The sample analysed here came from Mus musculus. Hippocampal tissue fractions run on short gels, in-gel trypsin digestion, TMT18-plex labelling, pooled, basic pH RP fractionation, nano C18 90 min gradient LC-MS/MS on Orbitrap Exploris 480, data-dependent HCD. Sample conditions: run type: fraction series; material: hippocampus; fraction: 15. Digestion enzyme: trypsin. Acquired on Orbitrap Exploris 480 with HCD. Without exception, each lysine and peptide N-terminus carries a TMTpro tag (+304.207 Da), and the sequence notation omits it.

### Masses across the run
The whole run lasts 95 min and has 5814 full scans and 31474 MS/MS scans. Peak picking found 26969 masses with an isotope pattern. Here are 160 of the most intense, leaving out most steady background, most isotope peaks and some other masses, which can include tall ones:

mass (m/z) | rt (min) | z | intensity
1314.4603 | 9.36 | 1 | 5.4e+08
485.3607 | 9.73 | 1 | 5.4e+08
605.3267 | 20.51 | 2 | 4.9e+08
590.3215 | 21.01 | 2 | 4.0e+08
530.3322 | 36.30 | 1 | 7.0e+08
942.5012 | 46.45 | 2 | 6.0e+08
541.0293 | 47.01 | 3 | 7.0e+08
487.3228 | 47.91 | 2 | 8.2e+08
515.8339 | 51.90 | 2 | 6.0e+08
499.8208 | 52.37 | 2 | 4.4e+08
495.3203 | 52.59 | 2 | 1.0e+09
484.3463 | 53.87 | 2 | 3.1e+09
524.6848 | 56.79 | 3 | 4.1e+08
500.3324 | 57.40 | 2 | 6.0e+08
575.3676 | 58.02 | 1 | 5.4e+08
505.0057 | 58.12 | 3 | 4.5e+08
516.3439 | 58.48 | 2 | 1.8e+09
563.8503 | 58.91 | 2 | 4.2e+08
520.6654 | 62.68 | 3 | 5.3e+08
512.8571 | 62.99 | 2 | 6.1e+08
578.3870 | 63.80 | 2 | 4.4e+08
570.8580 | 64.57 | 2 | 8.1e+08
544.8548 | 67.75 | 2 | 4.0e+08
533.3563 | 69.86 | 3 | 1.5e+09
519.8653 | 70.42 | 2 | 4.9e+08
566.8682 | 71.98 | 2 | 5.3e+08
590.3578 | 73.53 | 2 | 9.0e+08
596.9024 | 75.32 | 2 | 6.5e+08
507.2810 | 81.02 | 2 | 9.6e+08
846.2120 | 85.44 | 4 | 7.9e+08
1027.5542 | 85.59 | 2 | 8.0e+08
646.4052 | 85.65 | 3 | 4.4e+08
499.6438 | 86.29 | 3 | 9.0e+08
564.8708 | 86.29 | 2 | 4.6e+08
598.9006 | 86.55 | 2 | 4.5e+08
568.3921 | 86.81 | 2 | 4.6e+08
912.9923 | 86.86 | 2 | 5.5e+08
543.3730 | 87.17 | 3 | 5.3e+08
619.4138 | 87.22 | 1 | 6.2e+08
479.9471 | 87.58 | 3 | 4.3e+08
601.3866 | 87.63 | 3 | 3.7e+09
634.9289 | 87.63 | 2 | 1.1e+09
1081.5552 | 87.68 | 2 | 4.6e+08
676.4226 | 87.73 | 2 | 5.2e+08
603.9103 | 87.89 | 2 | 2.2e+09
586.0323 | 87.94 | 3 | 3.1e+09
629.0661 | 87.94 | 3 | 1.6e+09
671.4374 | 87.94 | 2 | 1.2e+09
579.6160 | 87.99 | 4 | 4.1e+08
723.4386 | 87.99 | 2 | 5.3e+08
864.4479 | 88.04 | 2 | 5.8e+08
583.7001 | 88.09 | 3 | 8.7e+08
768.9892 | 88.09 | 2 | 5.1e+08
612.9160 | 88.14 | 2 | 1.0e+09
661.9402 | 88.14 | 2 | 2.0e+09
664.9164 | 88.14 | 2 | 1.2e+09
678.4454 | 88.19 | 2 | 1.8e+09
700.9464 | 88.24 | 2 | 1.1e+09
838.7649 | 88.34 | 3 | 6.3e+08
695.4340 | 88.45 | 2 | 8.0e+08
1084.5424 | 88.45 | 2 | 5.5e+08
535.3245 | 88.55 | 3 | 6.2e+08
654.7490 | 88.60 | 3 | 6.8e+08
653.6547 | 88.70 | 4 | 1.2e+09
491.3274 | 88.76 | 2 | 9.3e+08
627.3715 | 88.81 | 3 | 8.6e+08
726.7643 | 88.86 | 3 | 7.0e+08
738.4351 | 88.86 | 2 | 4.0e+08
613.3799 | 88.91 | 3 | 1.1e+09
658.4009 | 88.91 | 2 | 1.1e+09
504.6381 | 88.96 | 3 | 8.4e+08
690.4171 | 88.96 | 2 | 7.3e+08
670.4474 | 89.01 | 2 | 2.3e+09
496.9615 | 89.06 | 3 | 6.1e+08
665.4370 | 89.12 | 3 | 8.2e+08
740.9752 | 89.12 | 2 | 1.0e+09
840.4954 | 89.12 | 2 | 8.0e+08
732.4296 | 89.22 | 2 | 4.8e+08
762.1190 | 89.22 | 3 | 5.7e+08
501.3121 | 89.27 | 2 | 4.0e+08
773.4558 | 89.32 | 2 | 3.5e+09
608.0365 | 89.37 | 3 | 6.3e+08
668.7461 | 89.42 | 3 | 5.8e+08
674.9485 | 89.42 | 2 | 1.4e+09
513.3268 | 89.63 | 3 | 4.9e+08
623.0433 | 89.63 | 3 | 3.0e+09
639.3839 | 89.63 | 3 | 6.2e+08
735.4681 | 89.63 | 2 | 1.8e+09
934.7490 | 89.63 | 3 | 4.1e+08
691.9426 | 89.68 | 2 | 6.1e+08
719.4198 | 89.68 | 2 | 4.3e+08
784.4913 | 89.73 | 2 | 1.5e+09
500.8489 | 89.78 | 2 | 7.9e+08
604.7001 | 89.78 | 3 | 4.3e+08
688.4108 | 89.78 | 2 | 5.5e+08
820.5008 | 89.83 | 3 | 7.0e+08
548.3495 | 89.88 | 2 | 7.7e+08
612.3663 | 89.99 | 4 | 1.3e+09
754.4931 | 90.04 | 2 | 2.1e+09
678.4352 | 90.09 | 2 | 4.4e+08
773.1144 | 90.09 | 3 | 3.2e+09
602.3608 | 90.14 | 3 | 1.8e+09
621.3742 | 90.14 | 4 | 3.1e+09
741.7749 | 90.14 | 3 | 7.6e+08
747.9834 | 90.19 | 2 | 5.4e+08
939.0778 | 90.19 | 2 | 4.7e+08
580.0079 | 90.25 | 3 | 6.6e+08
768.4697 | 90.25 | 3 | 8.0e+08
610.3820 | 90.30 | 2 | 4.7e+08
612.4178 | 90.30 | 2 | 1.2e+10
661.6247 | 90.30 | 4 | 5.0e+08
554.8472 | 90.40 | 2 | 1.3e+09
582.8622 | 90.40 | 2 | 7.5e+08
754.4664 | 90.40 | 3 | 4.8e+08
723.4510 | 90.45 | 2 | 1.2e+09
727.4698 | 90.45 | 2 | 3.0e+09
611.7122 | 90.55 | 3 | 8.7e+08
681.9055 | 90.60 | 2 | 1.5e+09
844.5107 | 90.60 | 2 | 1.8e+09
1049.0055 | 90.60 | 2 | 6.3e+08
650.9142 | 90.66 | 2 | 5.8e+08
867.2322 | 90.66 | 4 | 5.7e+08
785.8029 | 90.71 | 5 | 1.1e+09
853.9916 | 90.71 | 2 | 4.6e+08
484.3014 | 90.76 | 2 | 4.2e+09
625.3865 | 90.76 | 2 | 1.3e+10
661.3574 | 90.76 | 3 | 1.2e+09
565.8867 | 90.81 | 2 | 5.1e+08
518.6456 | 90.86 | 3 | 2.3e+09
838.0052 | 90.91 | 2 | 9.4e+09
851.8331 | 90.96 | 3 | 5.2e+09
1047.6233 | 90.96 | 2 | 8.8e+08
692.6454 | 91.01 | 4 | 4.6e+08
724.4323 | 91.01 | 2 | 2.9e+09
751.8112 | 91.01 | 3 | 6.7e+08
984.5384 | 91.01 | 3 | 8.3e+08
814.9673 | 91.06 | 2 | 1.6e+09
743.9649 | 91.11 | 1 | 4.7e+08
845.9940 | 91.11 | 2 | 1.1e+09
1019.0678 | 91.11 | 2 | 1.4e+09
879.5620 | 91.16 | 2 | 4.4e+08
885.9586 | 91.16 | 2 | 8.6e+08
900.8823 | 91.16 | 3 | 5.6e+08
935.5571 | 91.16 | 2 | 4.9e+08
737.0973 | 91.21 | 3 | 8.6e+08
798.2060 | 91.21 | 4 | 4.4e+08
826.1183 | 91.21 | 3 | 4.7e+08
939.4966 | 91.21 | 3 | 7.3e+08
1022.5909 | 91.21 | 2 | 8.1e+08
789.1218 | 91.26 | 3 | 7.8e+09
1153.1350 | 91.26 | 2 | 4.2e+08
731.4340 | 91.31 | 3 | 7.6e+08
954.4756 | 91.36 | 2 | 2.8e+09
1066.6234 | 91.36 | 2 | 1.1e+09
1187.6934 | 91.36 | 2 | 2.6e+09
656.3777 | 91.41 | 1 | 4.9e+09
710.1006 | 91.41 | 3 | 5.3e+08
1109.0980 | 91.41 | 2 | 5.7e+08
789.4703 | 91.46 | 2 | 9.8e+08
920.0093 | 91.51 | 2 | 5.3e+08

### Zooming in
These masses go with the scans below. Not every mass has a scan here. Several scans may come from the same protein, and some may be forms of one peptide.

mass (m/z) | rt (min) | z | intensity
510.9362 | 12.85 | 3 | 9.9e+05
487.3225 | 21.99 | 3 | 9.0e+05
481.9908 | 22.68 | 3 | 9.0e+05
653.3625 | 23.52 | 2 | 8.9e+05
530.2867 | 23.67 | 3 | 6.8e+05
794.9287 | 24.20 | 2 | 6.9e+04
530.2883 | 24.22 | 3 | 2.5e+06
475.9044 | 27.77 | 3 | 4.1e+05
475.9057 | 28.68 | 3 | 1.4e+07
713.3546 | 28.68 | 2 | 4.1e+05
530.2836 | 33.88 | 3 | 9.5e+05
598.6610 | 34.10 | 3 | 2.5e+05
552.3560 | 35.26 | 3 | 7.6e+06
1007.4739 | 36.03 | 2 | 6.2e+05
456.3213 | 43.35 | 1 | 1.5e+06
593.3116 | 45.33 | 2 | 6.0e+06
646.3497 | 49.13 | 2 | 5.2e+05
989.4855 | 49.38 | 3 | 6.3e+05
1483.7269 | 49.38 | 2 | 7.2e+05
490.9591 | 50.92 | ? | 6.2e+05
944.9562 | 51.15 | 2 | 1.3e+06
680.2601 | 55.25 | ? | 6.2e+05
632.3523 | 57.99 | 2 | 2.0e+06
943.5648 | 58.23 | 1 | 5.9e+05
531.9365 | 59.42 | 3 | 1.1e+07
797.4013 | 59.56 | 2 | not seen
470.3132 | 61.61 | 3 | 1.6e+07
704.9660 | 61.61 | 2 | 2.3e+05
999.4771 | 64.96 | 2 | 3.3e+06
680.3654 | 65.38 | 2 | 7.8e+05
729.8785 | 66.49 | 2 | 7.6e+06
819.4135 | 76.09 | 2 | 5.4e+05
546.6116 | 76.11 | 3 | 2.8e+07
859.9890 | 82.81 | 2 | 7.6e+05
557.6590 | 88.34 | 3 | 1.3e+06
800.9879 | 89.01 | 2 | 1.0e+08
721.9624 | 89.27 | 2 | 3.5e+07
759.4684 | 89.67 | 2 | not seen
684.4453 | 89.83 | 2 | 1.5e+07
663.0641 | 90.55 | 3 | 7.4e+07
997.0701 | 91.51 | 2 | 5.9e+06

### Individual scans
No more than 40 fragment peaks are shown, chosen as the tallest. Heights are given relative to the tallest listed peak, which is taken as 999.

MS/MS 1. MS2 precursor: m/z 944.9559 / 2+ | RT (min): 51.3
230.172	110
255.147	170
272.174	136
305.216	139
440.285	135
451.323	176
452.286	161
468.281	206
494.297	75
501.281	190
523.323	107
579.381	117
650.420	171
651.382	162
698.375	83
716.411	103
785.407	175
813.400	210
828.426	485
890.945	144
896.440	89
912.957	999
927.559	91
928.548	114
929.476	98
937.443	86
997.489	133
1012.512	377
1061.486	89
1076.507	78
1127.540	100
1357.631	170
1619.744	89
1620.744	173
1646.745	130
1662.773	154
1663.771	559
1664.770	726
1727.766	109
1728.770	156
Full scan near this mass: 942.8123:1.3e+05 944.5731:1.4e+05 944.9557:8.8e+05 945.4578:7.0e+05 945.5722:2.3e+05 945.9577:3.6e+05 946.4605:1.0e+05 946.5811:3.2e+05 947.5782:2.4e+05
Possible sequences:
#1 YTEDM(+15.99)TPTEQTPR - 99%
Source protein: Prickle-like protein 2 (Prickle2, Q80Y24)
Marked peaks:
ion	m/z
y2-NH3	255.15
y2	272.17
intact tag	305.22
a1	440.29
b1	468.28
y4	501.28
b3	698.38
a4	785.41
b4	813.40
y7	828.43
b5-CH4SO	896.44
p-CH4SO++	912.96
y8	929.48
b6-CH4SO	997.49
y9-CH4SO	1012.51
b6	1061.49
y9	1076.51
y10-CH4SO	1127.54
y12-CH4SO	1357.63

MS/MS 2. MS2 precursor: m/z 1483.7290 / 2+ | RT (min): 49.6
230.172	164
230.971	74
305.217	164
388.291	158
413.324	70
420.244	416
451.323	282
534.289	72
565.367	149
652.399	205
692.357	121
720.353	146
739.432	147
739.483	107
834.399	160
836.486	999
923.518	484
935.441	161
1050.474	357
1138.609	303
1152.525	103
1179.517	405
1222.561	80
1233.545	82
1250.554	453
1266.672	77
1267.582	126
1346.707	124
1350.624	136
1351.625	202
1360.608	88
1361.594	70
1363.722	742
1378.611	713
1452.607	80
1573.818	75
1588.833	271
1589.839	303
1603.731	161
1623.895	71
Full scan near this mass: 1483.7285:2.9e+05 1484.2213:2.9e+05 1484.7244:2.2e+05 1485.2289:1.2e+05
Possible sequences:
#1 DGGGENTDEAQPQPQSQSPSSNK - 99%
Source protein: Serine/threonine-protein phosphatase 2A 56 kDa regulatory subunit (Ppp2r5d, Q7TNL5)
Marked peaks:
ion	m/z
intact tag	305.22
b1	420.24
y1	451.32
b3	534.29
y2	565.37
y3	652.40
a5	692.36
b5	720.35
y4	739.43
b6	834.40
y5	836.49
y6	923.52
b7	935.44
b8	1050.47
y8	1138.61
b9	1179.52
a10	1222.56
b10	1250.55
y9	1266.67
y10-NH3	1346.71
a11	1350.62
a11 13C	1351.63
b11-H2O	1360.61
b11-NH3	1361.59
y10	1363.72
b11	1378.61
y12	1588.83
y12 13C	1589.84
b13	1603.73

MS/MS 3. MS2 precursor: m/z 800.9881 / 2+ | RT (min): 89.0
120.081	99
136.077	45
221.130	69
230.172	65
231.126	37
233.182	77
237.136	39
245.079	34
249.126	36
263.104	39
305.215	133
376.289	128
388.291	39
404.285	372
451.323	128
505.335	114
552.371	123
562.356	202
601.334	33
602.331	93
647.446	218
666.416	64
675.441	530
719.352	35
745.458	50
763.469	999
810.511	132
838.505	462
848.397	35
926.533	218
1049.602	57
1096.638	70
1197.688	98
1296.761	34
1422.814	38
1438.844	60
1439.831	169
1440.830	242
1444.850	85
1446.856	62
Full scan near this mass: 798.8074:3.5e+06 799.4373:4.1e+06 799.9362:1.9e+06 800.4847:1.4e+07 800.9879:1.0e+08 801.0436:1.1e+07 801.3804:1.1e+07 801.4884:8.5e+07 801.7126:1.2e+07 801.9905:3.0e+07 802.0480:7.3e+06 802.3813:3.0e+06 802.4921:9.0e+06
Possible sequences:
#1 VTGLYPNTK - 99%
Source protein: Contactin-2 (Cntn2, Q61330)
Marked peaks:
ion	m/z
immonium Y	136.08
intact tag	305.22
a1	376.29
b1	404.29
y1	451.32
b2	505.34
y2	552.37
b3	562.36
a4	647.45
y3	666.42
b4	675.44
y4-H2O	745.46
y4	763.47
a5	810.51
b5	838.51
y5	926.53
b7	1049.60
y7	1096.64
y8	1197.69

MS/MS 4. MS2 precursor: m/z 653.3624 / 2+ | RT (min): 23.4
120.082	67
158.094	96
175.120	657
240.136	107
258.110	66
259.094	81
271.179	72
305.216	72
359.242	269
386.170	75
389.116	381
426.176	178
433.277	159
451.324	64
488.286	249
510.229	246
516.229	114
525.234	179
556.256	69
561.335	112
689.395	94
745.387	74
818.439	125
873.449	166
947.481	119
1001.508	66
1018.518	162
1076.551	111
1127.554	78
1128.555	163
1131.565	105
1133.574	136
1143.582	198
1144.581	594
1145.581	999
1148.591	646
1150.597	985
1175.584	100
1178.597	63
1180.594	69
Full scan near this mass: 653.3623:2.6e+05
Possible sequences:
#1 QQQEEALR - 99%
Source protein: GRB10-interacting GYF protein 2 (Gigyf2, Q6Y7W8)
Marked peaks:
ion	m/z
y1-NH3	158.09
y1	175.12
y2-NH3	271.18
intact tag	305.22
y3	359.24
internal-QQE	386.17
b1	433.28
y4	488.29
b2	561.34
b3	689.40
y6	745.39
b4	818.44
y7	873.45
b5	947.48
b6	1018.52

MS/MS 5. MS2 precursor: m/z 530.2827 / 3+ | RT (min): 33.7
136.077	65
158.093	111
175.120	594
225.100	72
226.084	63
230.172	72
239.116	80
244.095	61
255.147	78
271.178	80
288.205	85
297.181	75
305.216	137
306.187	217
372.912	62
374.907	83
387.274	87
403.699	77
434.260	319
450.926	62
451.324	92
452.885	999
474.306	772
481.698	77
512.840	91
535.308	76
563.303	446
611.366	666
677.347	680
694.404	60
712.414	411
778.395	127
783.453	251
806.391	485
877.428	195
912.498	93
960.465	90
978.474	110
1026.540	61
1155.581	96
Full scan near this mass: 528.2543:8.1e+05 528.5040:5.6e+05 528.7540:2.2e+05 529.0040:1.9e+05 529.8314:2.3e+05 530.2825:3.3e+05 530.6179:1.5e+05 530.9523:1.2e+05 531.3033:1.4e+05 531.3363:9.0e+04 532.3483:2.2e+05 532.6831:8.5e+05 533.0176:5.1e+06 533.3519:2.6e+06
Possible sequences:
#1 EENEATHSVLR - 99%
Source protein: Thyroid hormone receptor interactor 11 (Trip11, B2RY51)
Marked peaks:
ion	m/z
y1-NH3	158.09
y1	175.12
internal-HS	225.10
internal-EN-H2O	226.08
internal-TH	239.12
internal-EN	244.10
y2-NH3	271.18
y2	288.21
y5-H2O++	297.18
intact tag	305.22
y5++	306.19
y3	387.27
b1	434.26
y4	474.31
a2	535.31
b2	563.30
y5	611.37
b3	677.35
y6-H2O	694.40
y6	712.41
a4	778.40
y7	783.45
b4	806.39
b5	877.43
y8	912.50
b6-H2O	960.47
b6	978.47
y9	1026.54
y10	1155.58

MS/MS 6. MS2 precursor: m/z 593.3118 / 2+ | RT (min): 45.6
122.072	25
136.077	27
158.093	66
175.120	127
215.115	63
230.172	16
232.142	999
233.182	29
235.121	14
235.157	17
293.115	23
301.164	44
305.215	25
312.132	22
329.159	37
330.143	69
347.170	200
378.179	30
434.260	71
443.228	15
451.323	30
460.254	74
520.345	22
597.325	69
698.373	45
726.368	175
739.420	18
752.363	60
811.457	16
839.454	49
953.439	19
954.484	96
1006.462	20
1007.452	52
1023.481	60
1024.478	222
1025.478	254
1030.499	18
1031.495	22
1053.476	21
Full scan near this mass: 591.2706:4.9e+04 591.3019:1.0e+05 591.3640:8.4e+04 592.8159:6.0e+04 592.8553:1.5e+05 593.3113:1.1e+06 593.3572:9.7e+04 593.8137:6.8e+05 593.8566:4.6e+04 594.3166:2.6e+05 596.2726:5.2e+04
Possible sequences:
#1 EYEIDGR - 99%
Source protein: Disks large homolog 4 (Dlg4, Q62108)
Marked peaks:
ion	m/z
immonium Y	136.08
y1-NH3	158.09
y1	175.12
y2-NH3	215.12
y2	232.14
internal-YE	293.12
intact tag	305.22
y3-H2O	329.16
y3-NH3	330.14
y3	347.17
b1	434.26
y4-NH3	443.23
y4	460.25
b2	597.33
a3	698.37
b3	726.37
y6	752.36
a4	811.46
b4	839.45
b5	954.48

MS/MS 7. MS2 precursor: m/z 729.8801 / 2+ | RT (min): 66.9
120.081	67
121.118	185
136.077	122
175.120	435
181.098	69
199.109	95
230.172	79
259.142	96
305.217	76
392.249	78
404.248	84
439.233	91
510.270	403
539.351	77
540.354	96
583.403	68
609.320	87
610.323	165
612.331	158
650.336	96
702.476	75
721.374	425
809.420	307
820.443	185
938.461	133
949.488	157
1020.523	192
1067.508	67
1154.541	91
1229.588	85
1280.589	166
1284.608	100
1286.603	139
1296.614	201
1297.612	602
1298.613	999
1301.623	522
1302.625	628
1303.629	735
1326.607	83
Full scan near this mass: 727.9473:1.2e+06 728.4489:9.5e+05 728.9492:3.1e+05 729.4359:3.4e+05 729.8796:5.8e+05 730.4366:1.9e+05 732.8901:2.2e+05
Possible sequences:
#1 SEEAVEAYTR - 99%
Source protein: PEX5-related protein (Pex5l, Q8C437)
Marked peaks:
ion	m/z
immonium Y	136.08
y1	175.12
y2-NH3	259.14
intact tag	305.22
b1	392.25
y3	439.23
y4	510.27
b3	650.34
b4	721.37
y7	809.42
b5	820.44
y8	938.46
b6	949.49
b7	1020.52
y9	1067.51

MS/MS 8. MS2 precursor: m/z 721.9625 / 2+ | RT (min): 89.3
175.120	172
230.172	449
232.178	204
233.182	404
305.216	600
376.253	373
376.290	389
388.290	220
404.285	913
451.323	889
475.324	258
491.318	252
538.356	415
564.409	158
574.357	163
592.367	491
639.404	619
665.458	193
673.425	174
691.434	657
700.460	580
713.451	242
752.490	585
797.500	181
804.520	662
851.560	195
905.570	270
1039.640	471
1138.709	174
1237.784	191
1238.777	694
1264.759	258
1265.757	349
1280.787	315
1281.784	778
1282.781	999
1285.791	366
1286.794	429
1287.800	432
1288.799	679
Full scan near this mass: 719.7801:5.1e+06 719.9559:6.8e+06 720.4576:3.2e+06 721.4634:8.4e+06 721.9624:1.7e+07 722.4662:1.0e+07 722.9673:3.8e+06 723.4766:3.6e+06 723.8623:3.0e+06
Possible sequences:
#1 VTSVSTLK - 98%
Source protein: Heat shock factor protein 1 (Hsf1, P38532)
Marked peaks:
ion	m/z
intact tag	305.22
a1	376.29
b1	404.29
y1	451.32
y2	564.41
b3-H2O	574.36
b3	592.37
y3	665.46
b4-H2O	673.43
b4	691.43
p-NH3++	713.45
y4	752.49
y5	851.56
y7	1039.64

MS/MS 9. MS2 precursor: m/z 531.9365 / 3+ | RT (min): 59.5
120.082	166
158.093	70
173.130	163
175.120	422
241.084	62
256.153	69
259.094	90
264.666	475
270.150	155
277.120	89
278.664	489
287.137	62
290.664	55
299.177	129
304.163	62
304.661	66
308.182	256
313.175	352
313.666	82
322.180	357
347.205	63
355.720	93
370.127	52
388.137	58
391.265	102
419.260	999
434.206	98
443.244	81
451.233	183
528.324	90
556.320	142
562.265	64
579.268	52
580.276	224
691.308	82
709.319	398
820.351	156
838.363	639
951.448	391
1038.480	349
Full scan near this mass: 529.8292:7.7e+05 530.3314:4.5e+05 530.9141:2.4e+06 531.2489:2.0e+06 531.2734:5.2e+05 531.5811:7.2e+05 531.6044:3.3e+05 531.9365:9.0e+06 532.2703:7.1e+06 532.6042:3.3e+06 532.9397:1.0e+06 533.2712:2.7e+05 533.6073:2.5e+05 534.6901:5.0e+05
Possible sequences:
#1 NHSLEEEFER - 99%
Source protein: PEX5-related protein (Pex5l, Q8C437)
Marked peaks:
ion	m/z
immonium F	120.08
y1-NH3	158.09
y1	175.12
internal-EE-H2O	241.08
internal-EE	259.09
b2-NH3++	270.15
internal-EF	277.12
b2++	278.66
y2-NH3	287.14
y2	304.16
b3-H2O++	313.18
b3-NH3++	313.67
b3++	322.18
internal-EEE-H2O	370.13
internal-EEE	388.14
a1	391.27
b1	419.26
y3-NH3	434.21
b5++	443.24
y3	451.23
a2	528.32
b2	556.32
y4-H2O	562.27
y9-H2O++	579.27
y4	580.28
y5-H2O	691.31
y5	709.32
y6-H2O	820.35
y6	838.36
y7	951.45
y8	1038.48

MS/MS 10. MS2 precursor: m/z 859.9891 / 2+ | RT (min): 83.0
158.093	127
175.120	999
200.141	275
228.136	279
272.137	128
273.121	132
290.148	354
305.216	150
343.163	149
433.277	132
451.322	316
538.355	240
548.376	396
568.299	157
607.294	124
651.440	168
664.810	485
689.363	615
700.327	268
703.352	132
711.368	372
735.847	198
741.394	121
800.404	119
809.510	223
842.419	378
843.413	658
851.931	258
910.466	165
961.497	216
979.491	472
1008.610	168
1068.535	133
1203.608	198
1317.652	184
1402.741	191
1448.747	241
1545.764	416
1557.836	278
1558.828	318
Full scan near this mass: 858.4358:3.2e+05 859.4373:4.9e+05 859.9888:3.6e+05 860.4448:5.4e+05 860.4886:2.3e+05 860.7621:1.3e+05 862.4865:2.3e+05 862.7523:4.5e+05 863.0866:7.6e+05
Possible sequences:
#1 GAYDAQGTLSK - 99%
Source protein: Isoform 4 of Myelin basic protein (Mbp, P04370-4) (or a close relative)
Marked peaks:
ion	m/z
intact tag	305.22
b2	433.28
y1	451.32
y2	538.36
y3	651.44
b4	711.37
y5	809.51
b6	910.47
y7	1008.61
b8	1068.54

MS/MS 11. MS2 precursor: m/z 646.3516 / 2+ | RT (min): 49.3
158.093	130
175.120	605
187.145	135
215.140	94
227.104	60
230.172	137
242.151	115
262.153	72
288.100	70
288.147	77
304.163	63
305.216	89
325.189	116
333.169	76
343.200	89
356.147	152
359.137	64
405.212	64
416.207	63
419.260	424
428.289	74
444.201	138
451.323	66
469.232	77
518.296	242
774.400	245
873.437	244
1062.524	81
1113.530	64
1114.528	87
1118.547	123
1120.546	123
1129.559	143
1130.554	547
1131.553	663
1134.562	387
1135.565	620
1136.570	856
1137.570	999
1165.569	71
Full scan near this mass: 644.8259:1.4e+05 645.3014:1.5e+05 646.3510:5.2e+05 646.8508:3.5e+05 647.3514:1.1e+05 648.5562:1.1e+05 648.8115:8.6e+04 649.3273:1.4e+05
Possible sequences:
#1 NPEELTER - 99%
Source protein: G protein-activated inward rectifier potassium channel 2 (Kcnj6, P48542)
Marked peaks:
ion	m/z
y1-NH3	158.09
y1	175.12
y2	304.16
intact tag	305.22
internal-PEE	356.15
y3	405.21
b1	419.26
internal-PEEL	469.23
y4	518.30
b4	774.40
y7	873.44

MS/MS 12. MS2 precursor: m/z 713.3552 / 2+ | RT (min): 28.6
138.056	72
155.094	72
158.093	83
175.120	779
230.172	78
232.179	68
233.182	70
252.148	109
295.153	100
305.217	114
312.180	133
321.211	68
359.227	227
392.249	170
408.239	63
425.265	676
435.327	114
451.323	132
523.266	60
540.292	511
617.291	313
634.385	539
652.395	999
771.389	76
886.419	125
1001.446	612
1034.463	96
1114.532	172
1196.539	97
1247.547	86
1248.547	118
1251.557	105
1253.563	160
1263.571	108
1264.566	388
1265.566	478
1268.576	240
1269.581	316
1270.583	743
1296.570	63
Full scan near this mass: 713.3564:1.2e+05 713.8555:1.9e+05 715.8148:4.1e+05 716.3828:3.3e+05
Possible sequences:
#1 SYSEDDIHR - 99%
Source protein: YTH domain-containing family protein 2 (Ythdf2, Q91YT7) (or a close relative)
Marked peaks:
ion	m/z
y1-NH3	158.09
y1	175.12
y2-NH3	295.15
intact tag	305.22
y2	312.18
b1	392.25
y3-NH3	408.24
y3	425.27
y4-NH3	523.27
y4	540.29
b8-H2O++	617.29
b4	771.39
b5	886.42
b6	1001.45
y8	1034.46
b7	1114.53

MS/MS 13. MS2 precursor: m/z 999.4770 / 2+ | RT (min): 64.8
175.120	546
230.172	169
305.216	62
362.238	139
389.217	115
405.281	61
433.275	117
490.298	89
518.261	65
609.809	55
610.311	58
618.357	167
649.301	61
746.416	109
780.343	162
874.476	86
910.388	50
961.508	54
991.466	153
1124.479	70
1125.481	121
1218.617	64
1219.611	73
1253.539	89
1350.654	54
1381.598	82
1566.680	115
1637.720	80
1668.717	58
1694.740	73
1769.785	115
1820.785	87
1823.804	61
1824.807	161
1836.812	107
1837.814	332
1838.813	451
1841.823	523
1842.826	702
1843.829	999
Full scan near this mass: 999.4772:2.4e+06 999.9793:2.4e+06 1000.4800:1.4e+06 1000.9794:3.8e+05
Possible sequences:
#1 GAGQQQSQEMMEVDR - 99%
Source protein: Protein phosphatase 1 regulatory subunit 7 (Ppp1r7, Q3UM45)
Marked peaks:
ion	m/z
y1	175.12
intact tag	305.22
b1	362.24
y3	389.22
a2	405.28
b2	433.28
b3	490.30
y4	518.26
b4	618.36
y5	649.30
b5	746.42
y6	780.34
b6	874.48
b7	961.51
y9	1124.48
b9	1218.62
b9 13C	1219.61

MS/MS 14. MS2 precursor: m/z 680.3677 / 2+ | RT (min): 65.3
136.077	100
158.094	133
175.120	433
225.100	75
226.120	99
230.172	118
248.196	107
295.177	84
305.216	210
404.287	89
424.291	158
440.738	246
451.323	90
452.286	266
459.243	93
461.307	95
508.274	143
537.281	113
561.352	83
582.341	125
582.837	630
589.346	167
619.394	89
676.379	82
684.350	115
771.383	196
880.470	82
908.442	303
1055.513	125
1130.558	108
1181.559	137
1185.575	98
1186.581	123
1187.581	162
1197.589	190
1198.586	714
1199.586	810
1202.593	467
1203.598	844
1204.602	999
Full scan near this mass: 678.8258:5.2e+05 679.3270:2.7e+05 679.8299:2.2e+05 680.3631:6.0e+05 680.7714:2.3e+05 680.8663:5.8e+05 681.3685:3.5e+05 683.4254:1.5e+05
Possible sequences:
#1 FHSFGYAAR - 99%
Source protein: Heat shock 70 kDa protein 12A (Hspa12a, Q8K0U4)
Marked peaks:
ion	m/z
immonium Y	136.08
y1-NH3	158.09
y1	175.12
intact tag	305.22
a1	424.29
b5++	440.74
b1	452.29
y5	537.28
a2	561.35
b2	589.35
b3	676.38
y6	684.35
y7	771.38
b5	880.47
y8	908.44

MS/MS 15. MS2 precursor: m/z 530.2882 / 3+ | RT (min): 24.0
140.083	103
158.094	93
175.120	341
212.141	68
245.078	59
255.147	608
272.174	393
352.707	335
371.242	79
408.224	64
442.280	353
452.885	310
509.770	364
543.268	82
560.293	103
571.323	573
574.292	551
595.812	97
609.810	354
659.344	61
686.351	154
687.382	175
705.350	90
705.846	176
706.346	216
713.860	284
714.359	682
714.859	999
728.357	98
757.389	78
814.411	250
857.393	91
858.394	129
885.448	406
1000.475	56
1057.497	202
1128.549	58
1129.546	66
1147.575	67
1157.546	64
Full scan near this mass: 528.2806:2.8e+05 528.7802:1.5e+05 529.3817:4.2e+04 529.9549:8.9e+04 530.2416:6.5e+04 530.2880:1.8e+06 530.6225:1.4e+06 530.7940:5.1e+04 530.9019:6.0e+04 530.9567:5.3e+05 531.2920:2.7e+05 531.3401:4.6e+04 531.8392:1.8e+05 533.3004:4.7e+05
Possible sequences:
#1 ARGDAGADEAVPR - 99%
Source protein: DOMON domain-containing protein FRRS1L (Frrs1l, B1AXV0)
Marked peaks:
ion	m/z
y1-NH3	158.09
y1	175.12
internal-DE	245.08
y2-NH3	255.15
y2	272.17
b4++	352.71
y3	371.24
b6-NH3++	408.22
y4	442.28
b8++	509.77
y5	571.32
b9++	574.29
b10++	609.81
b11++	659.34
y6	686.35
b4-NH3	687.38
y7	757.39
y8	814.41
y9	885.45
y10	1000.48
y11	1057.50
b9	1147.58

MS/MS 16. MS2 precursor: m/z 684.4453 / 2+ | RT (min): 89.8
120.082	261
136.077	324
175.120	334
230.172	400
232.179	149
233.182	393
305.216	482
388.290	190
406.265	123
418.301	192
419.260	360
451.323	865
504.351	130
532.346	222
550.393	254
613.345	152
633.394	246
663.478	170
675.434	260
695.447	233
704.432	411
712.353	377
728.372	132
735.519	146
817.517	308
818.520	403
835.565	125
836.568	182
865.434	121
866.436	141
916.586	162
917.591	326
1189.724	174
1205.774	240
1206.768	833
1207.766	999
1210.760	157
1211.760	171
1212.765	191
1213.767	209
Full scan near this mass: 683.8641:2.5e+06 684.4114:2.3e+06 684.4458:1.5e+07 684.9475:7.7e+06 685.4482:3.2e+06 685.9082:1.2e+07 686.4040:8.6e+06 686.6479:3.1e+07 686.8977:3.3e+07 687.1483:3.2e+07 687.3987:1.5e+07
Possible sequences:
#1 TIEGLVK - 60%
#2 something unlisted - 40%
Marked peaks:
ion	m/z
intact tag	305.22
b1	406.27
y1	451.32
y2	550.39
y3	663.48
p-H2O++	675.43

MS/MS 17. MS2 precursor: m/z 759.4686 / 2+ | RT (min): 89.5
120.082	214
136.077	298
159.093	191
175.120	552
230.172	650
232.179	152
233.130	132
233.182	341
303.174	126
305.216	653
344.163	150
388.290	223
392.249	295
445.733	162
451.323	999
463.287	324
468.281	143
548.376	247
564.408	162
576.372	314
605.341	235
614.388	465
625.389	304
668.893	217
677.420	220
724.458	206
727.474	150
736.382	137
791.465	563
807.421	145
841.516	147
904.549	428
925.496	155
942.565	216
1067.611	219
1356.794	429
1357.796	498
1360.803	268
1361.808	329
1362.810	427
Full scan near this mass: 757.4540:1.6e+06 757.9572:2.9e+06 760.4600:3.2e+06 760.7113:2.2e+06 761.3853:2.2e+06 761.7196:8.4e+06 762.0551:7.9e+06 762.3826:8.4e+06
Possible sequences:
#1 SALTNIYK - 99%
Source protein: Vacuolar protein sorting 13D (Vps13d, B1ART2)
Marked peaks:
ion	m/z
immonium Y	136.08
intact tag	305.22
b1	392.25
y1	451.32
b2	463.29
a3	548.38
b3	576.37
y2	614.39
b4	677.42
y3	727.47
b5	791.47
y4	841.52
b6	904.55
y5	942.57
b7	1067.61

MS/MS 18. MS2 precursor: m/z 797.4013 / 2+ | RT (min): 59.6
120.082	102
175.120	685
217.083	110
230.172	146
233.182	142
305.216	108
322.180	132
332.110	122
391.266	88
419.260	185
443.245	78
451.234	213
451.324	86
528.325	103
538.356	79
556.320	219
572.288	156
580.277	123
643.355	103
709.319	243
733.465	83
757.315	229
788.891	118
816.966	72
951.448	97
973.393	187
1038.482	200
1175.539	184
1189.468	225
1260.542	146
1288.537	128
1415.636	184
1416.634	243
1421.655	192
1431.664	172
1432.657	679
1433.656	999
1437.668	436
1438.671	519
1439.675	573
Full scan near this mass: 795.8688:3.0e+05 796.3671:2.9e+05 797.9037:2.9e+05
The same neutral mass as scan 9, at another charge and at about the same time. Shared peaks include scan 9's b2, b5++, y1, y3, y4, y5, y7 and y8.
Possible sequences:
#1 NHSLEEEFER - 99%
Source protein: PEX5-related protein (Pex5l, Q8C437)
Marked peaks:
ion	m/z
immonium F	120.08
y1	175.12
intact tag	305.22
a1	391.27
b1	419.26
b5++	443.25
y3	451.23
a2	528.33
b2	556.32
b7++	572.29
y4	580.28
b3	643.36
y5	709.32
p-NH3++	788.89
y7	951.45
y8	1038.48
y9	1175.54

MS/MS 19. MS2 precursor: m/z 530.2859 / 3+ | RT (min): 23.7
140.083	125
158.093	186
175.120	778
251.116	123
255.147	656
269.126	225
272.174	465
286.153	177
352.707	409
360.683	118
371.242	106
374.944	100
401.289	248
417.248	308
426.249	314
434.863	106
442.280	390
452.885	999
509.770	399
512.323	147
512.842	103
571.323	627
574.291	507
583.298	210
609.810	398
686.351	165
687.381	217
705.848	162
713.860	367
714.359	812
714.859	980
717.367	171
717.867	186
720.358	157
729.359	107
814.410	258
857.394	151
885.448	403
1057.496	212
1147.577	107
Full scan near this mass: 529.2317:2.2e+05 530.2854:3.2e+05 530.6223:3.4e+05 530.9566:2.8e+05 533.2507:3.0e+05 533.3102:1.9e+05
The same precursor as scan 15 and at about the same time. Shared peaks include that scan's y2, y3, y4, y5, y6, y8, y9 and y11.
Possible sequences:
#1 ARGDAGADEAVPR - 99%
Source protein: DOMON domain-containing protein FRRS1L (Frrs1l, B1AXV0)
Marked peaks:
ion	m/z
y1-NH3	158.09
y1	175.12
y2-NH3	255.15
y2	272.17
b4++	352.71
y3	371.24
y4	442.28
b8++	509.77
y5	571.32
b9++	574.29
b10++	609.81
y6	686.35
b4-NH3	687.38
y8	814.41
y9	885.45
y11	1057.50
b9	1147.58

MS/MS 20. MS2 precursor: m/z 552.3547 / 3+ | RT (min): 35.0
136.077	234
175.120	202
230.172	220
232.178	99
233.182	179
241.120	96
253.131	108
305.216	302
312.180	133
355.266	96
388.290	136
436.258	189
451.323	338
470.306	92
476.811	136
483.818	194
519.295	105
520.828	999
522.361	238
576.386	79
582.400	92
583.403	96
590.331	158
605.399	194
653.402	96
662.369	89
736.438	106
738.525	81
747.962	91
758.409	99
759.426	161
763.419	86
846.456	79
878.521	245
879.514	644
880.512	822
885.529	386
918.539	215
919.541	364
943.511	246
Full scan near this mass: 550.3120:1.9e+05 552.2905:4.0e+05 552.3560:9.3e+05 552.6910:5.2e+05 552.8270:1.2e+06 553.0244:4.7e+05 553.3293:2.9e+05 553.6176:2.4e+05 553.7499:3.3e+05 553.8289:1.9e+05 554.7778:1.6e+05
Possible sequences:
#1 KPGAGNAK - 90%
Source protein: Isoform 2 of Metabotropic glutamate receptor 1 (Grm1, P97772-2)
Marked peaks:
ion	m/z
intact tag	305.22
y1	451.32
y2	522.36
y7	918.54

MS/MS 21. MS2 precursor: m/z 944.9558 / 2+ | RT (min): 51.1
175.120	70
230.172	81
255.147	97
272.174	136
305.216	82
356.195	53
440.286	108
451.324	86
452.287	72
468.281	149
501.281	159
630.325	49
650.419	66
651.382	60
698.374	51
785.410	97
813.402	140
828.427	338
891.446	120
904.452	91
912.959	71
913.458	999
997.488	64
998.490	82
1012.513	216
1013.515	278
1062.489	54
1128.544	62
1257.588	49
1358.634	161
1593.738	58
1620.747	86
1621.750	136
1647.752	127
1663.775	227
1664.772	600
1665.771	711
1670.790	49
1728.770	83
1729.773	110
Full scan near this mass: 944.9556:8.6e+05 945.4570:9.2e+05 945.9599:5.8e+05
The same precursor as scan 1 and at about the same time. Recurring here: scan 1's b1, b3, b4, y2, y4 and y7.
Possible sequences:
#1 YTEDM(+15.99)TPTEQTPR - 99%
Source protein: Prickle-like protein 2 (Prickle2, Q80Y24)
Marked peaks:
ion	m/z
y1	175.12
y2-NH3	255.15
y2	272.17
intact tag	305.22
y3-NH3	356.20
a1	440.29
b1	468.28
y4	501.28
y5	630.33
b3	698.37
a4	785.41
b4	813.40
y7	828.43
p-CH4SO++	912.96
b6-CH4SO	997.49
y9-CH4SO	1012.51

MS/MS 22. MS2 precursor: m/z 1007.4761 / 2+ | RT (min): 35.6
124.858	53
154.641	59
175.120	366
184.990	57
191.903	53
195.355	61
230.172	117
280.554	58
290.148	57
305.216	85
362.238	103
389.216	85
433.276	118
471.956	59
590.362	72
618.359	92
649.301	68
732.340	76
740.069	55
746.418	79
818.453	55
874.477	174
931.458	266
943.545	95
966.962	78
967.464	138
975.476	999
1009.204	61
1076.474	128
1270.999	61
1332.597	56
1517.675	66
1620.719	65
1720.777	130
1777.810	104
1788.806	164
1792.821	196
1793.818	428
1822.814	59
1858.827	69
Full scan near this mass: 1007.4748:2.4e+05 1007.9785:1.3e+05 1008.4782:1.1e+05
Relative to scan 13, this peptide measures about 16.00 Da heavier. Shared peaks include scan 13's b1, b2, b4, b5, b6, y1, y3 and y5.
Possible sequences:
#1 GAGQQQSQEM(+15.99)MEVDR - 95%
Source protein: Protein phosphatase 1 regulatory subunit 7 (Ppp1r7, Q3UM45)
Marked peaks:
ion	m/z
y1	175.12
y2	290.15
intact tag	305.22
b1	362.24
y3	389.22
b2	433.28
a4	590.36
b4	618.36
y5	649.30
y6-CH4SO	732.34
b5	746.42
b6	874.48
p-CH4SO++	975.48
y9-CH4SO	1076.47
y11-CH4SO	1332.60
y13-CH4SO	1517.68
b14-NH3	1822.81

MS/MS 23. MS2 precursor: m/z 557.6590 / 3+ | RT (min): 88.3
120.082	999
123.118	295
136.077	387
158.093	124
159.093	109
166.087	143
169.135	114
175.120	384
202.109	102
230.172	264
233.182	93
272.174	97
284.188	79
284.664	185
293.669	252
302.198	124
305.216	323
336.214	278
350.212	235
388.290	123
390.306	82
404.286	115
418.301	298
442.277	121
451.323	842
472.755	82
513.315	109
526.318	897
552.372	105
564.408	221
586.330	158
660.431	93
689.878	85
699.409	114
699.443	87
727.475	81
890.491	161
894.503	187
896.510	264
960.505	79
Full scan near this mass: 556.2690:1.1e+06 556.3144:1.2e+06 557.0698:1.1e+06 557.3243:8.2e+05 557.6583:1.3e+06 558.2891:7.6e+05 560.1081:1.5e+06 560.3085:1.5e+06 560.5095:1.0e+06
Possible sequences:
#1 HSGLMNYIK - 99%
Source protein: Leucine-rich repeat and calponin homology domain-containing protein 1 (Lrch1, P62046)
Marked peaks:
ion	m/z
immonium Y	136.08
b3-H2O++	284.66
b3++	293.67
intact tag	305.22
b4++	350.21
b1	442.28
y1	451.32
b6++	472.76
y2	564.41
b3	586.33
y3	727.48

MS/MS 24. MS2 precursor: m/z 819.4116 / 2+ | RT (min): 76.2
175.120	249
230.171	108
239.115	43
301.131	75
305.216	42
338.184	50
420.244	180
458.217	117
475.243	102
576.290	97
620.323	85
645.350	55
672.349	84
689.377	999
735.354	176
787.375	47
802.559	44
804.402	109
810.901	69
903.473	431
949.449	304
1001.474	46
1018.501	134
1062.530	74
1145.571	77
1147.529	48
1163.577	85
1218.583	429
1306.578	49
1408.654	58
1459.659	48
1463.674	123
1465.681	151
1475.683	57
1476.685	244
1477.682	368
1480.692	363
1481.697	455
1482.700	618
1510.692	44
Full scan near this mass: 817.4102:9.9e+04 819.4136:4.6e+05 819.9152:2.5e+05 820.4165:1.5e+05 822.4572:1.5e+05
Possible sequences:
#1 DAEDVDLTHYR - 99%
Source protein: Protein phosphatase 1 regulatory subunit 7 (Ppp1r7, Q3UM45)
Marked peaks:
ion	m/z
y1	175.12
internal-TH	239.12
internal-HY	301.13
intact tag	305.22
y2	338.18
b1	420.24
y3-NH3	458.22
y3	475.24
y4	576.29
b3	620.32
y5-NH3	672.35
y5	689.38
b4	735.35
y6-NH3	787.38
y6	804.40
p-NH3++	810.90
y7	903.47
b6	949.45
y8-NH3	1001.47
y8	1018.50
b7	1062.53
b8-H2O	1145.57
b8	1163.58
y10	1218.58

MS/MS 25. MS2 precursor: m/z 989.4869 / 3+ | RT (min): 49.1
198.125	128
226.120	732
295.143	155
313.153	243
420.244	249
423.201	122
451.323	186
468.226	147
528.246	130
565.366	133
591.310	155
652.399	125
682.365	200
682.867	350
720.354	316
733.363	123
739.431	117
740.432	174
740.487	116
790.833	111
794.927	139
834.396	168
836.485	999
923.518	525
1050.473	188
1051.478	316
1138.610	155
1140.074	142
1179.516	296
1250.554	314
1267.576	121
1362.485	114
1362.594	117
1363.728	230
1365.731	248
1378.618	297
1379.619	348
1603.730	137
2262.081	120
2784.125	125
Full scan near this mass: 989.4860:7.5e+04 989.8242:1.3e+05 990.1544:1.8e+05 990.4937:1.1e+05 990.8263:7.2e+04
The same neutral mass as scan 2, at another charge and at about the same time. Shared peaks include that scan's y1, y2, y3, y4, y5, y6, y8 and y10.
Possible sequences:
#1 DGGGENTDEAQPQPQSQSPSSNK - 99%
Source protein: Serine/threonine-protein phosphatase 2A 56 kDa regulatory subunit (Ppp2r5d, Q7TNL5)
Marked peaks:
ion	m/z
internal-QP-CO	198.13
internal-QP	226.12
internal-PQS-H2O	295.14
internal-PQS	313.15
b1	420.24
y1	451.32
internal-PQSQS	528.25
y2	565.37
b4	591.31
y3	652.40
y10++	682.37
b5	720.35
y4	739.43
y12++	794.93
b6	834.40
y5	836.49
y6	923.52
b8	1050.47
y8	1138.61
b9	1179.52
b10	1250.55
y10	1363.73
b11	1378.62
b11 13C	1379.62
b13	1603.73

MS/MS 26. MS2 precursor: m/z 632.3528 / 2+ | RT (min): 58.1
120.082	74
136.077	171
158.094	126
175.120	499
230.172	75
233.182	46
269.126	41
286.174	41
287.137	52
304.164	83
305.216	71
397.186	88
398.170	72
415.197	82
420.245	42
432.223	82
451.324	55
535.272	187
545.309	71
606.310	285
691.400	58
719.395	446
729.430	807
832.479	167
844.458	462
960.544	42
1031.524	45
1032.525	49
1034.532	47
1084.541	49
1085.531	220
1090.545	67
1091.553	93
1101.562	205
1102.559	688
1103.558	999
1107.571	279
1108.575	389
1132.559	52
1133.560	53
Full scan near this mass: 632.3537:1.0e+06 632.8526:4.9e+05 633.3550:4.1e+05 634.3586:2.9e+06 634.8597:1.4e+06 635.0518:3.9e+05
Possible sequences:
#1 DDALIQER - 99%
Source protein: XK-related protein 4 (Xkr4, Q5GH67)
Marked peaks:
ion	m/z
y1-NH3	158.09
y1	175.12
y2-NH3	287.14
y2	304.16
intact tag	305.22
y3-NH3	415.20
b1	420.25
y3	432.22
b2	535.27
y4	545.31
b3	606.31
a4	691.40
b4	719.40
y6	729.43
b5	832.48
y7	844.46
b6	960.54

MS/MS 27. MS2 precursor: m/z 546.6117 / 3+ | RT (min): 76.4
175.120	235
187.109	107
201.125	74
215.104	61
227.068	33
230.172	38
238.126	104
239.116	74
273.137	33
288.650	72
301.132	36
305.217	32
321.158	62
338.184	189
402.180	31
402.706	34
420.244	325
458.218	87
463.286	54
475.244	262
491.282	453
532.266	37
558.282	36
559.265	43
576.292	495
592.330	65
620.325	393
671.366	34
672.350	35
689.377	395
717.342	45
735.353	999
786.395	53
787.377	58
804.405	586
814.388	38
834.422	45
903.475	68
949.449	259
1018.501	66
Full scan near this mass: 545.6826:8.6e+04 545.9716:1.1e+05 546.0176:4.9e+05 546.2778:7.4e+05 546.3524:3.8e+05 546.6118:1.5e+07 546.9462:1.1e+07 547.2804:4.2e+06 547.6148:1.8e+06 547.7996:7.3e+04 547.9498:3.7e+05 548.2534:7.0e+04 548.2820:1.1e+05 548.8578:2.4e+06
The same neutral mass as scan 24, at another charge and at about the same time. Shared peaks include that scan's y1, y2, y3, y4, y5, y6, y7 and y8.
Possible sequences:
#1 DAEDVDLTHYR - 99%
Source protein: Protein phosphatase 1 regulatory subunit 7 (Ppp1r7, Q3UM45)
Marked peaks:
ion	m/z
y1	175.12
internal-DV-CO	187.11
internal-DV	215.10
y3++	238.13
internal-TH	239.12
internal-HY-CO	273.14
y4++	288.65
internal-HY	301.13
intact tag	305.22
y2-NH3	321.16
y2	338.18
internal-THY	402.18
y6++	402.71
b1	420.24
y3-NH3	458.22
a2	463.29
y3	475.24
b2	491.28
y4-H2O	558.28
y4-NH3	559.27
y4	576.29
a3	592.33
b3	620.33
y5-H2O	671.37
y5-NH3	672.35
y5	689.38
b4-H2O	717.34
b4	735.35
y6-H2O	786.40
y6-NH3	787.38
y6	804.41
b5	834.42
y7	903.48
b6	949.45
y8	1018.50

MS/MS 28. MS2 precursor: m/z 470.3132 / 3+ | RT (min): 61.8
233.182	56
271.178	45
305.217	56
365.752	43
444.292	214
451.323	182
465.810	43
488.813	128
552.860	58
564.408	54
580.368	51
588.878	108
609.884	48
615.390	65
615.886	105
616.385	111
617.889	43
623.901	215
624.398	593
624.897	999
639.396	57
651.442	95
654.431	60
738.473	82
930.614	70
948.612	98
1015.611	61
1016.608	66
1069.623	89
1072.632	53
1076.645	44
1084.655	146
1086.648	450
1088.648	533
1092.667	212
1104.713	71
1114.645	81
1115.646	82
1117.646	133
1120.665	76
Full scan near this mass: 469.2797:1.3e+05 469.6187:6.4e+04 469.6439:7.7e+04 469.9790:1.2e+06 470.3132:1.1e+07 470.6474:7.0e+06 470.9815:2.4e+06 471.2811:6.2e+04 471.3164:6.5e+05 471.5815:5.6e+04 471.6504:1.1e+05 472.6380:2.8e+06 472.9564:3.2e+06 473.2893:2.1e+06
Possible sequences:
#1 RPLSSLK - 90%
Source protein: Prickle-like protein 2 (Prickle2, Q80Y24)
Marked peaks:
ion	m/z
b2-NH3++	271.18
intact tag	305.22
y1	451.32
y6-H2O++	465.81
y2	564.41
y3	651.44
b3-NH3	654.43
y4	738.47
y6	948.61

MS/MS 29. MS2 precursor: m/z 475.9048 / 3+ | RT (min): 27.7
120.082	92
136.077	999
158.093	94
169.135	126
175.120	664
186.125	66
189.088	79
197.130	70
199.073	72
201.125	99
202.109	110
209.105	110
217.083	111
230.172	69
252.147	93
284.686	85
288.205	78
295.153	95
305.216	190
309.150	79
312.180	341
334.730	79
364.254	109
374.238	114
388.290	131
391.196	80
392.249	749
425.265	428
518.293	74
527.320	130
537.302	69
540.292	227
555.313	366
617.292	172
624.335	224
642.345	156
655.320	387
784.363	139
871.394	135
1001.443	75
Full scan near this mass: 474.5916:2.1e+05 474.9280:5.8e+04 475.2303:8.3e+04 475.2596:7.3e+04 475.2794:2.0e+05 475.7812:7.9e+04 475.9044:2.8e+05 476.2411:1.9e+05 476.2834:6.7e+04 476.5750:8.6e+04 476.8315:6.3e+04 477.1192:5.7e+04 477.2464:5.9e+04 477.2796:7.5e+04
The same neutral mass as scan 12, in a different charge state. The peaks in common include that scan's b1, b6, y1, y2, y3 and y4.
Possible sequences:
#1 SYSEDDIHR - 99%
Source protein: YTH domain-containing family protein 2 (Ythdf2, Q91YT7) (or a close relative)
Marked peaks:
ion	m/z
immonium Y	136.08
y1-NH3	158.09
y1	175.12
internal-SE-CO	189.09
internal-SE-H2O	199.07
internal-SE	217.08
y2-NH3	295.15
intact tag	305.22
y2	312.18
a1	364.25
b1	392.25
y3	425.27
a2	527.32
b2-H2O	537.30
y4	540.29
b2	555.31
b8-H2O++	617.29
b3-H2O	624.34
b3	642.35
y5	655.32
y6	784.36
y7	871.39
b6	1001.44

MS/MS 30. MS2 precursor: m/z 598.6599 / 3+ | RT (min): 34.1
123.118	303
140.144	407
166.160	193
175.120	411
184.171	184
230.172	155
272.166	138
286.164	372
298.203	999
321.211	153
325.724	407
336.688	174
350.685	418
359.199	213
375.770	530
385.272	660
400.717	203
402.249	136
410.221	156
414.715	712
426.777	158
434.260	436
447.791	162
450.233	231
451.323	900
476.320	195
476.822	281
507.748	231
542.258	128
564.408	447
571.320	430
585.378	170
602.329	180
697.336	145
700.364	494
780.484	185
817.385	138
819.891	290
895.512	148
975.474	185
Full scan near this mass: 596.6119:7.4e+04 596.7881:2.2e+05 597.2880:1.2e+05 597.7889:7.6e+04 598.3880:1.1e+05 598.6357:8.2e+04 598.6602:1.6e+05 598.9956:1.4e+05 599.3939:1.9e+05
Possible sequences:
#1 EHEQADSEIK - 99%
Source protein: Thyroid hormone receptor interactor 11 (Trip11, B2RY51)
Marked peaks:
ion	m/z
b2++	286.16
b3++	350.69
b4++	414.72
b1	434.26
b5++	450.23
y1	451.32
b6++	507.75
b7-H2O++	542.26
y2	564.41
b2	571.32
b3	700.36
y4	780.48
y5	895.51

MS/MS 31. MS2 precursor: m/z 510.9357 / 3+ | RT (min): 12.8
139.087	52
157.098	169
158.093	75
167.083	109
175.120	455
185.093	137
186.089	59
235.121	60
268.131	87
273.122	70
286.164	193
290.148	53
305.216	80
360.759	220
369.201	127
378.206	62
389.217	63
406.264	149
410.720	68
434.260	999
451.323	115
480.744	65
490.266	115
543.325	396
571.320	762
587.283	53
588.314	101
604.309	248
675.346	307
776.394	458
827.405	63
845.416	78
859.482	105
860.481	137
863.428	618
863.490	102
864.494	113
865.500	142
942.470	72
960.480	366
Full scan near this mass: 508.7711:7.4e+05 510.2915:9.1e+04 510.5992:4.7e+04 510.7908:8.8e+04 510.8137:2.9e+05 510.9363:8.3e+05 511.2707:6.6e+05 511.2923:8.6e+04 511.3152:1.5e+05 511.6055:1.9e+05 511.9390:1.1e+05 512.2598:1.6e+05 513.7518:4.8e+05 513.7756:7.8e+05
Possible sequences:
#1 EHPSTANTVDR - 99%
Source protein: Mu-type opioid receptor (Oprm1, P42866)
Marked peaks:
ion	m/z
internal-PS-CO	157.10
y1-NH3	158.09
internal-PS-H2O	167.08
y1	175.12
internal-PS	185.09
internal-AN	186.09
internal-HP	235.12
y2-NH3	273.12
b2++	286.16
y2	290.15
intact tag	305.22
b4-H2O++	369.20
b4++	378.21
y3	389.22
a1	406.26
b1	434.26
y9++	480.74
y4	490.27
a2	543.33
b2	571.32
y5-NH3	587.28
y5	604.31
y6	675.35
y7	776.39
y8-H2O	845.42
y8	863.43
y9-H2O	942.47
y9	960.48

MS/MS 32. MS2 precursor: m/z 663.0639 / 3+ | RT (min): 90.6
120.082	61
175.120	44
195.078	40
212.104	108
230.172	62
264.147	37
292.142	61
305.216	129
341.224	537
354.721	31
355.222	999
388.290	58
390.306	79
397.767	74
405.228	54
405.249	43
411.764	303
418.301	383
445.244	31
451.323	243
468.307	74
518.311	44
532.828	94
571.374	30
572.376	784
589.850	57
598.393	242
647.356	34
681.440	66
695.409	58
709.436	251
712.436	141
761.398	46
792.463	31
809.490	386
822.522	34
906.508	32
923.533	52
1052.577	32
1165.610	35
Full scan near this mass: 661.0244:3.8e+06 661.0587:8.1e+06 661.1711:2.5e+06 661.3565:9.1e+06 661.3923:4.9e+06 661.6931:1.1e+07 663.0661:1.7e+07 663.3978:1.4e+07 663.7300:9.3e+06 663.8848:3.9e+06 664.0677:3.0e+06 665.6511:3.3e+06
Possible sequences:
#1 LPGHLLENPNFK - 99%
Source protein: Isoform 2 of Metabotropic glutamate receptor 1 (Grm1, P97772-2) (or a close relative)
Marked peaks:
ion	m/z
immonium F	120.08
internal-NP	212.10
internal-PGH	292.14
intact tag	305.22
b4++	355.22
a1	390.31
internal-PGHL	405.23
y4++	405.25
b5++	411.76
b1	418.30
y1	451.32
b6++	468.31
internal-PGHLL	518.31
b7++	532.83
b3	572.38
b8++	589.85
y2	598.39
internal-PGHLLE	647.36
a4	681.44
y3-NH3	695.41
b4	709.44
y3	712.44
y4-NH3	792.46
y4	809.49
b5	822.52
y5-NH3	906.51
y5	923.53
y6	1052.58

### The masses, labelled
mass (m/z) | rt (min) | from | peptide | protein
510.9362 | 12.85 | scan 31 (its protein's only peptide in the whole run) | EHPSTANTVDR | Oprm1 (rests on one peptide)
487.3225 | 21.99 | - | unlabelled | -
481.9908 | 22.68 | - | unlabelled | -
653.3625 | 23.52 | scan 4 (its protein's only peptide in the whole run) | QQQEEALR | Gigyf2 (rests on one peptide)
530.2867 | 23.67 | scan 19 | ARGDAGADEAVPR | Frrs1l
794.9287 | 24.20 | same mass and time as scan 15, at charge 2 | ARGDAGADEAVPR | Frrs1l
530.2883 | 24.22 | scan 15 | ARGDAGADEAVPR | Frrs1l
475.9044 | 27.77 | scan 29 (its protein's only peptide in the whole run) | SYSEDDIHR | Ythdf2 (or a close relative) (rests on one peptide)
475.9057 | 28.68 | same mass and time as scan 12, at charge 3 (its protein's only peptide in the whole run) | SYSEDDIHR | Ythdf2 (or a close relative) (rests on one peptide)
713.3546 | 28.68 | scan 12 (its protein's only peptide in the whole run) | SYSEDDIHR | Ythdf2 (or a close relative) (rests on one peptide)
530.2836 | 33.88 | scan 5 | EENEATHSVLR | Trip11
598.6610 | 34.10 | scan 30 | EHEQADSEIK | Trip11
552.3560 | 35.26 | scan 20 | KPGAGNAK | Grm1
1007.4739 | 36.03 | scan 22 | GAGQQQSQEM(+15.99)MEVDR | Ppp1r7
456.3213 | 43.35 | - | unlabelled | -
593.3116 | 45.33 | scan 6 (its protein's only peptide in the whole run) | EYEIDGR | Dlg4 (rests on one peptide)
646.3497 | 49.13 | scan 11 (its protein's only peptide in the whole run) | NPEELTER | Kcnj6 (rests on one peptide)
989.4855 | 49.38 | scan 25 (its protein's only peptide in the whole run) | DGGGENTDEAQPQPQSQSPSSNK | Ppp2r5d (rests on one peptide)
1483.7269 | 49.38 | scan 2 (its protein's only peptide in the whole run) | DGGGENTDEAQPQPQSQSPSSNK | Ppp2r5d (rests on one peptide)
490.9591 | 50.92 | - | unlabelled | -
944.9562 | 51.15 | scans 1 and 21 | YTEDM(+15.99)TPTEQTPR | Prickle2
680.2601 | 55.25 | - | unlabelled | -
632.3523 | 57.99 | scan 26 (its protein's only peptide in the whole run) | DDALIQER | Xkr4 (rests on one peptide)
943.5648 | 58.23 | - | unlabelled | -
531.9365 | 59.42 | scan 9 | NHSLEEEFER | Pex5l
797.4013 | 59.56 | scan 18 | NHSLEEEFER | Pex5l
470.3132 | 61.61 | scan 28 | RPLSSLK | Prickle2
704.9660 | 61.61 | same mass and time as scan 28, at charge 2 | RPLSSLK | Prickle2
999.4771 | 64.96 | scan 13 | GAGQQQSQEMMEVDR | Ppp1r7
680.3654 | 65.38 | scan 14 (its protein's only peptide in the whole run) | FHSFGYAAR | Hspa12a (rests on one peptide)
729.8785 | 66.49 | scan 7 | SEEAVEAYTR | Pex5l
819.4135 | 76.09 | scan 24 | DAEDVDLTHYR | Ppp1r7
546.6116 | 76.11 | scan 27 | DAEDVDLTHYR | Ppp1r7
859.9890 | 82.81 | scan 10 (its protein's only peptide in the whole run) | GAYDAQGTLSK | Mbp (or a close relative) (rests on one peptide)
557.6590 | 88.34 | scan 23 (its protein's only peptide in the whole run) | HSGLMNYIK | Lrch1 (rests on one peptide)
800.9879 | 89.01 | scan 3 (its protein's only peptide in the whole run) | VTGLYPNTK | Cntn2 (rests on one peptide)
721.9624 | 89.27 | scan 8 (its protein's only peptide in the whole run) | VTSVSTLK | Hsf1 (rests on one peptide)
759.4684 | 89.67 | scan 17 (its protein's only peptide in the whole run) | SALTNIYK | Vps13d (rests on one peptide)
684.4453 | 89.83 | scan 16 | TIEGLVK (uncertain) | -
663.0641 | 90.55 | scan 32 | LPGHLLENPNFK | Grm1 (or a close relative)
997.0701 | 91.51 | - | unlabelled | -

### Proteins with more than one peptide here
- Scans 1, 21 and 28: 2 peptides of Prickle-like protein 2 (Prickle2, Q80Y24). These scans cover residues 523-542 of its 845 residues.
- Scans 5 and 30: 2 peptides of Thyroid hormone receptor interactor 11 (Trip11, B2RY51). These scans cover residues 55-65 and 1384-1393 of its 1976 residues.
- Scans 7, 9 and 18: 2 peptides of PEX5-related protein (Pex5l, Q8C437). These scans cover residues 200-209 and 465-474 of its 567 residues.
- Scans 13, 22, 24 and 27: 2 peptides of Protein phosphatase 1 regulatory subunit 7 (Ppp1r7, Q3UM45). These scans cover residues 6-20 and 78-88 of its 361 residues.
- Scans 20 and 32: 2 peptides of Isoform 2 of Metabotropic glutamate receptor 1 (Grm1, P97772-2). These scans cover residues 380-391 and 880-887 of its 906 residues. 1 of the peptides could also come from a close relative.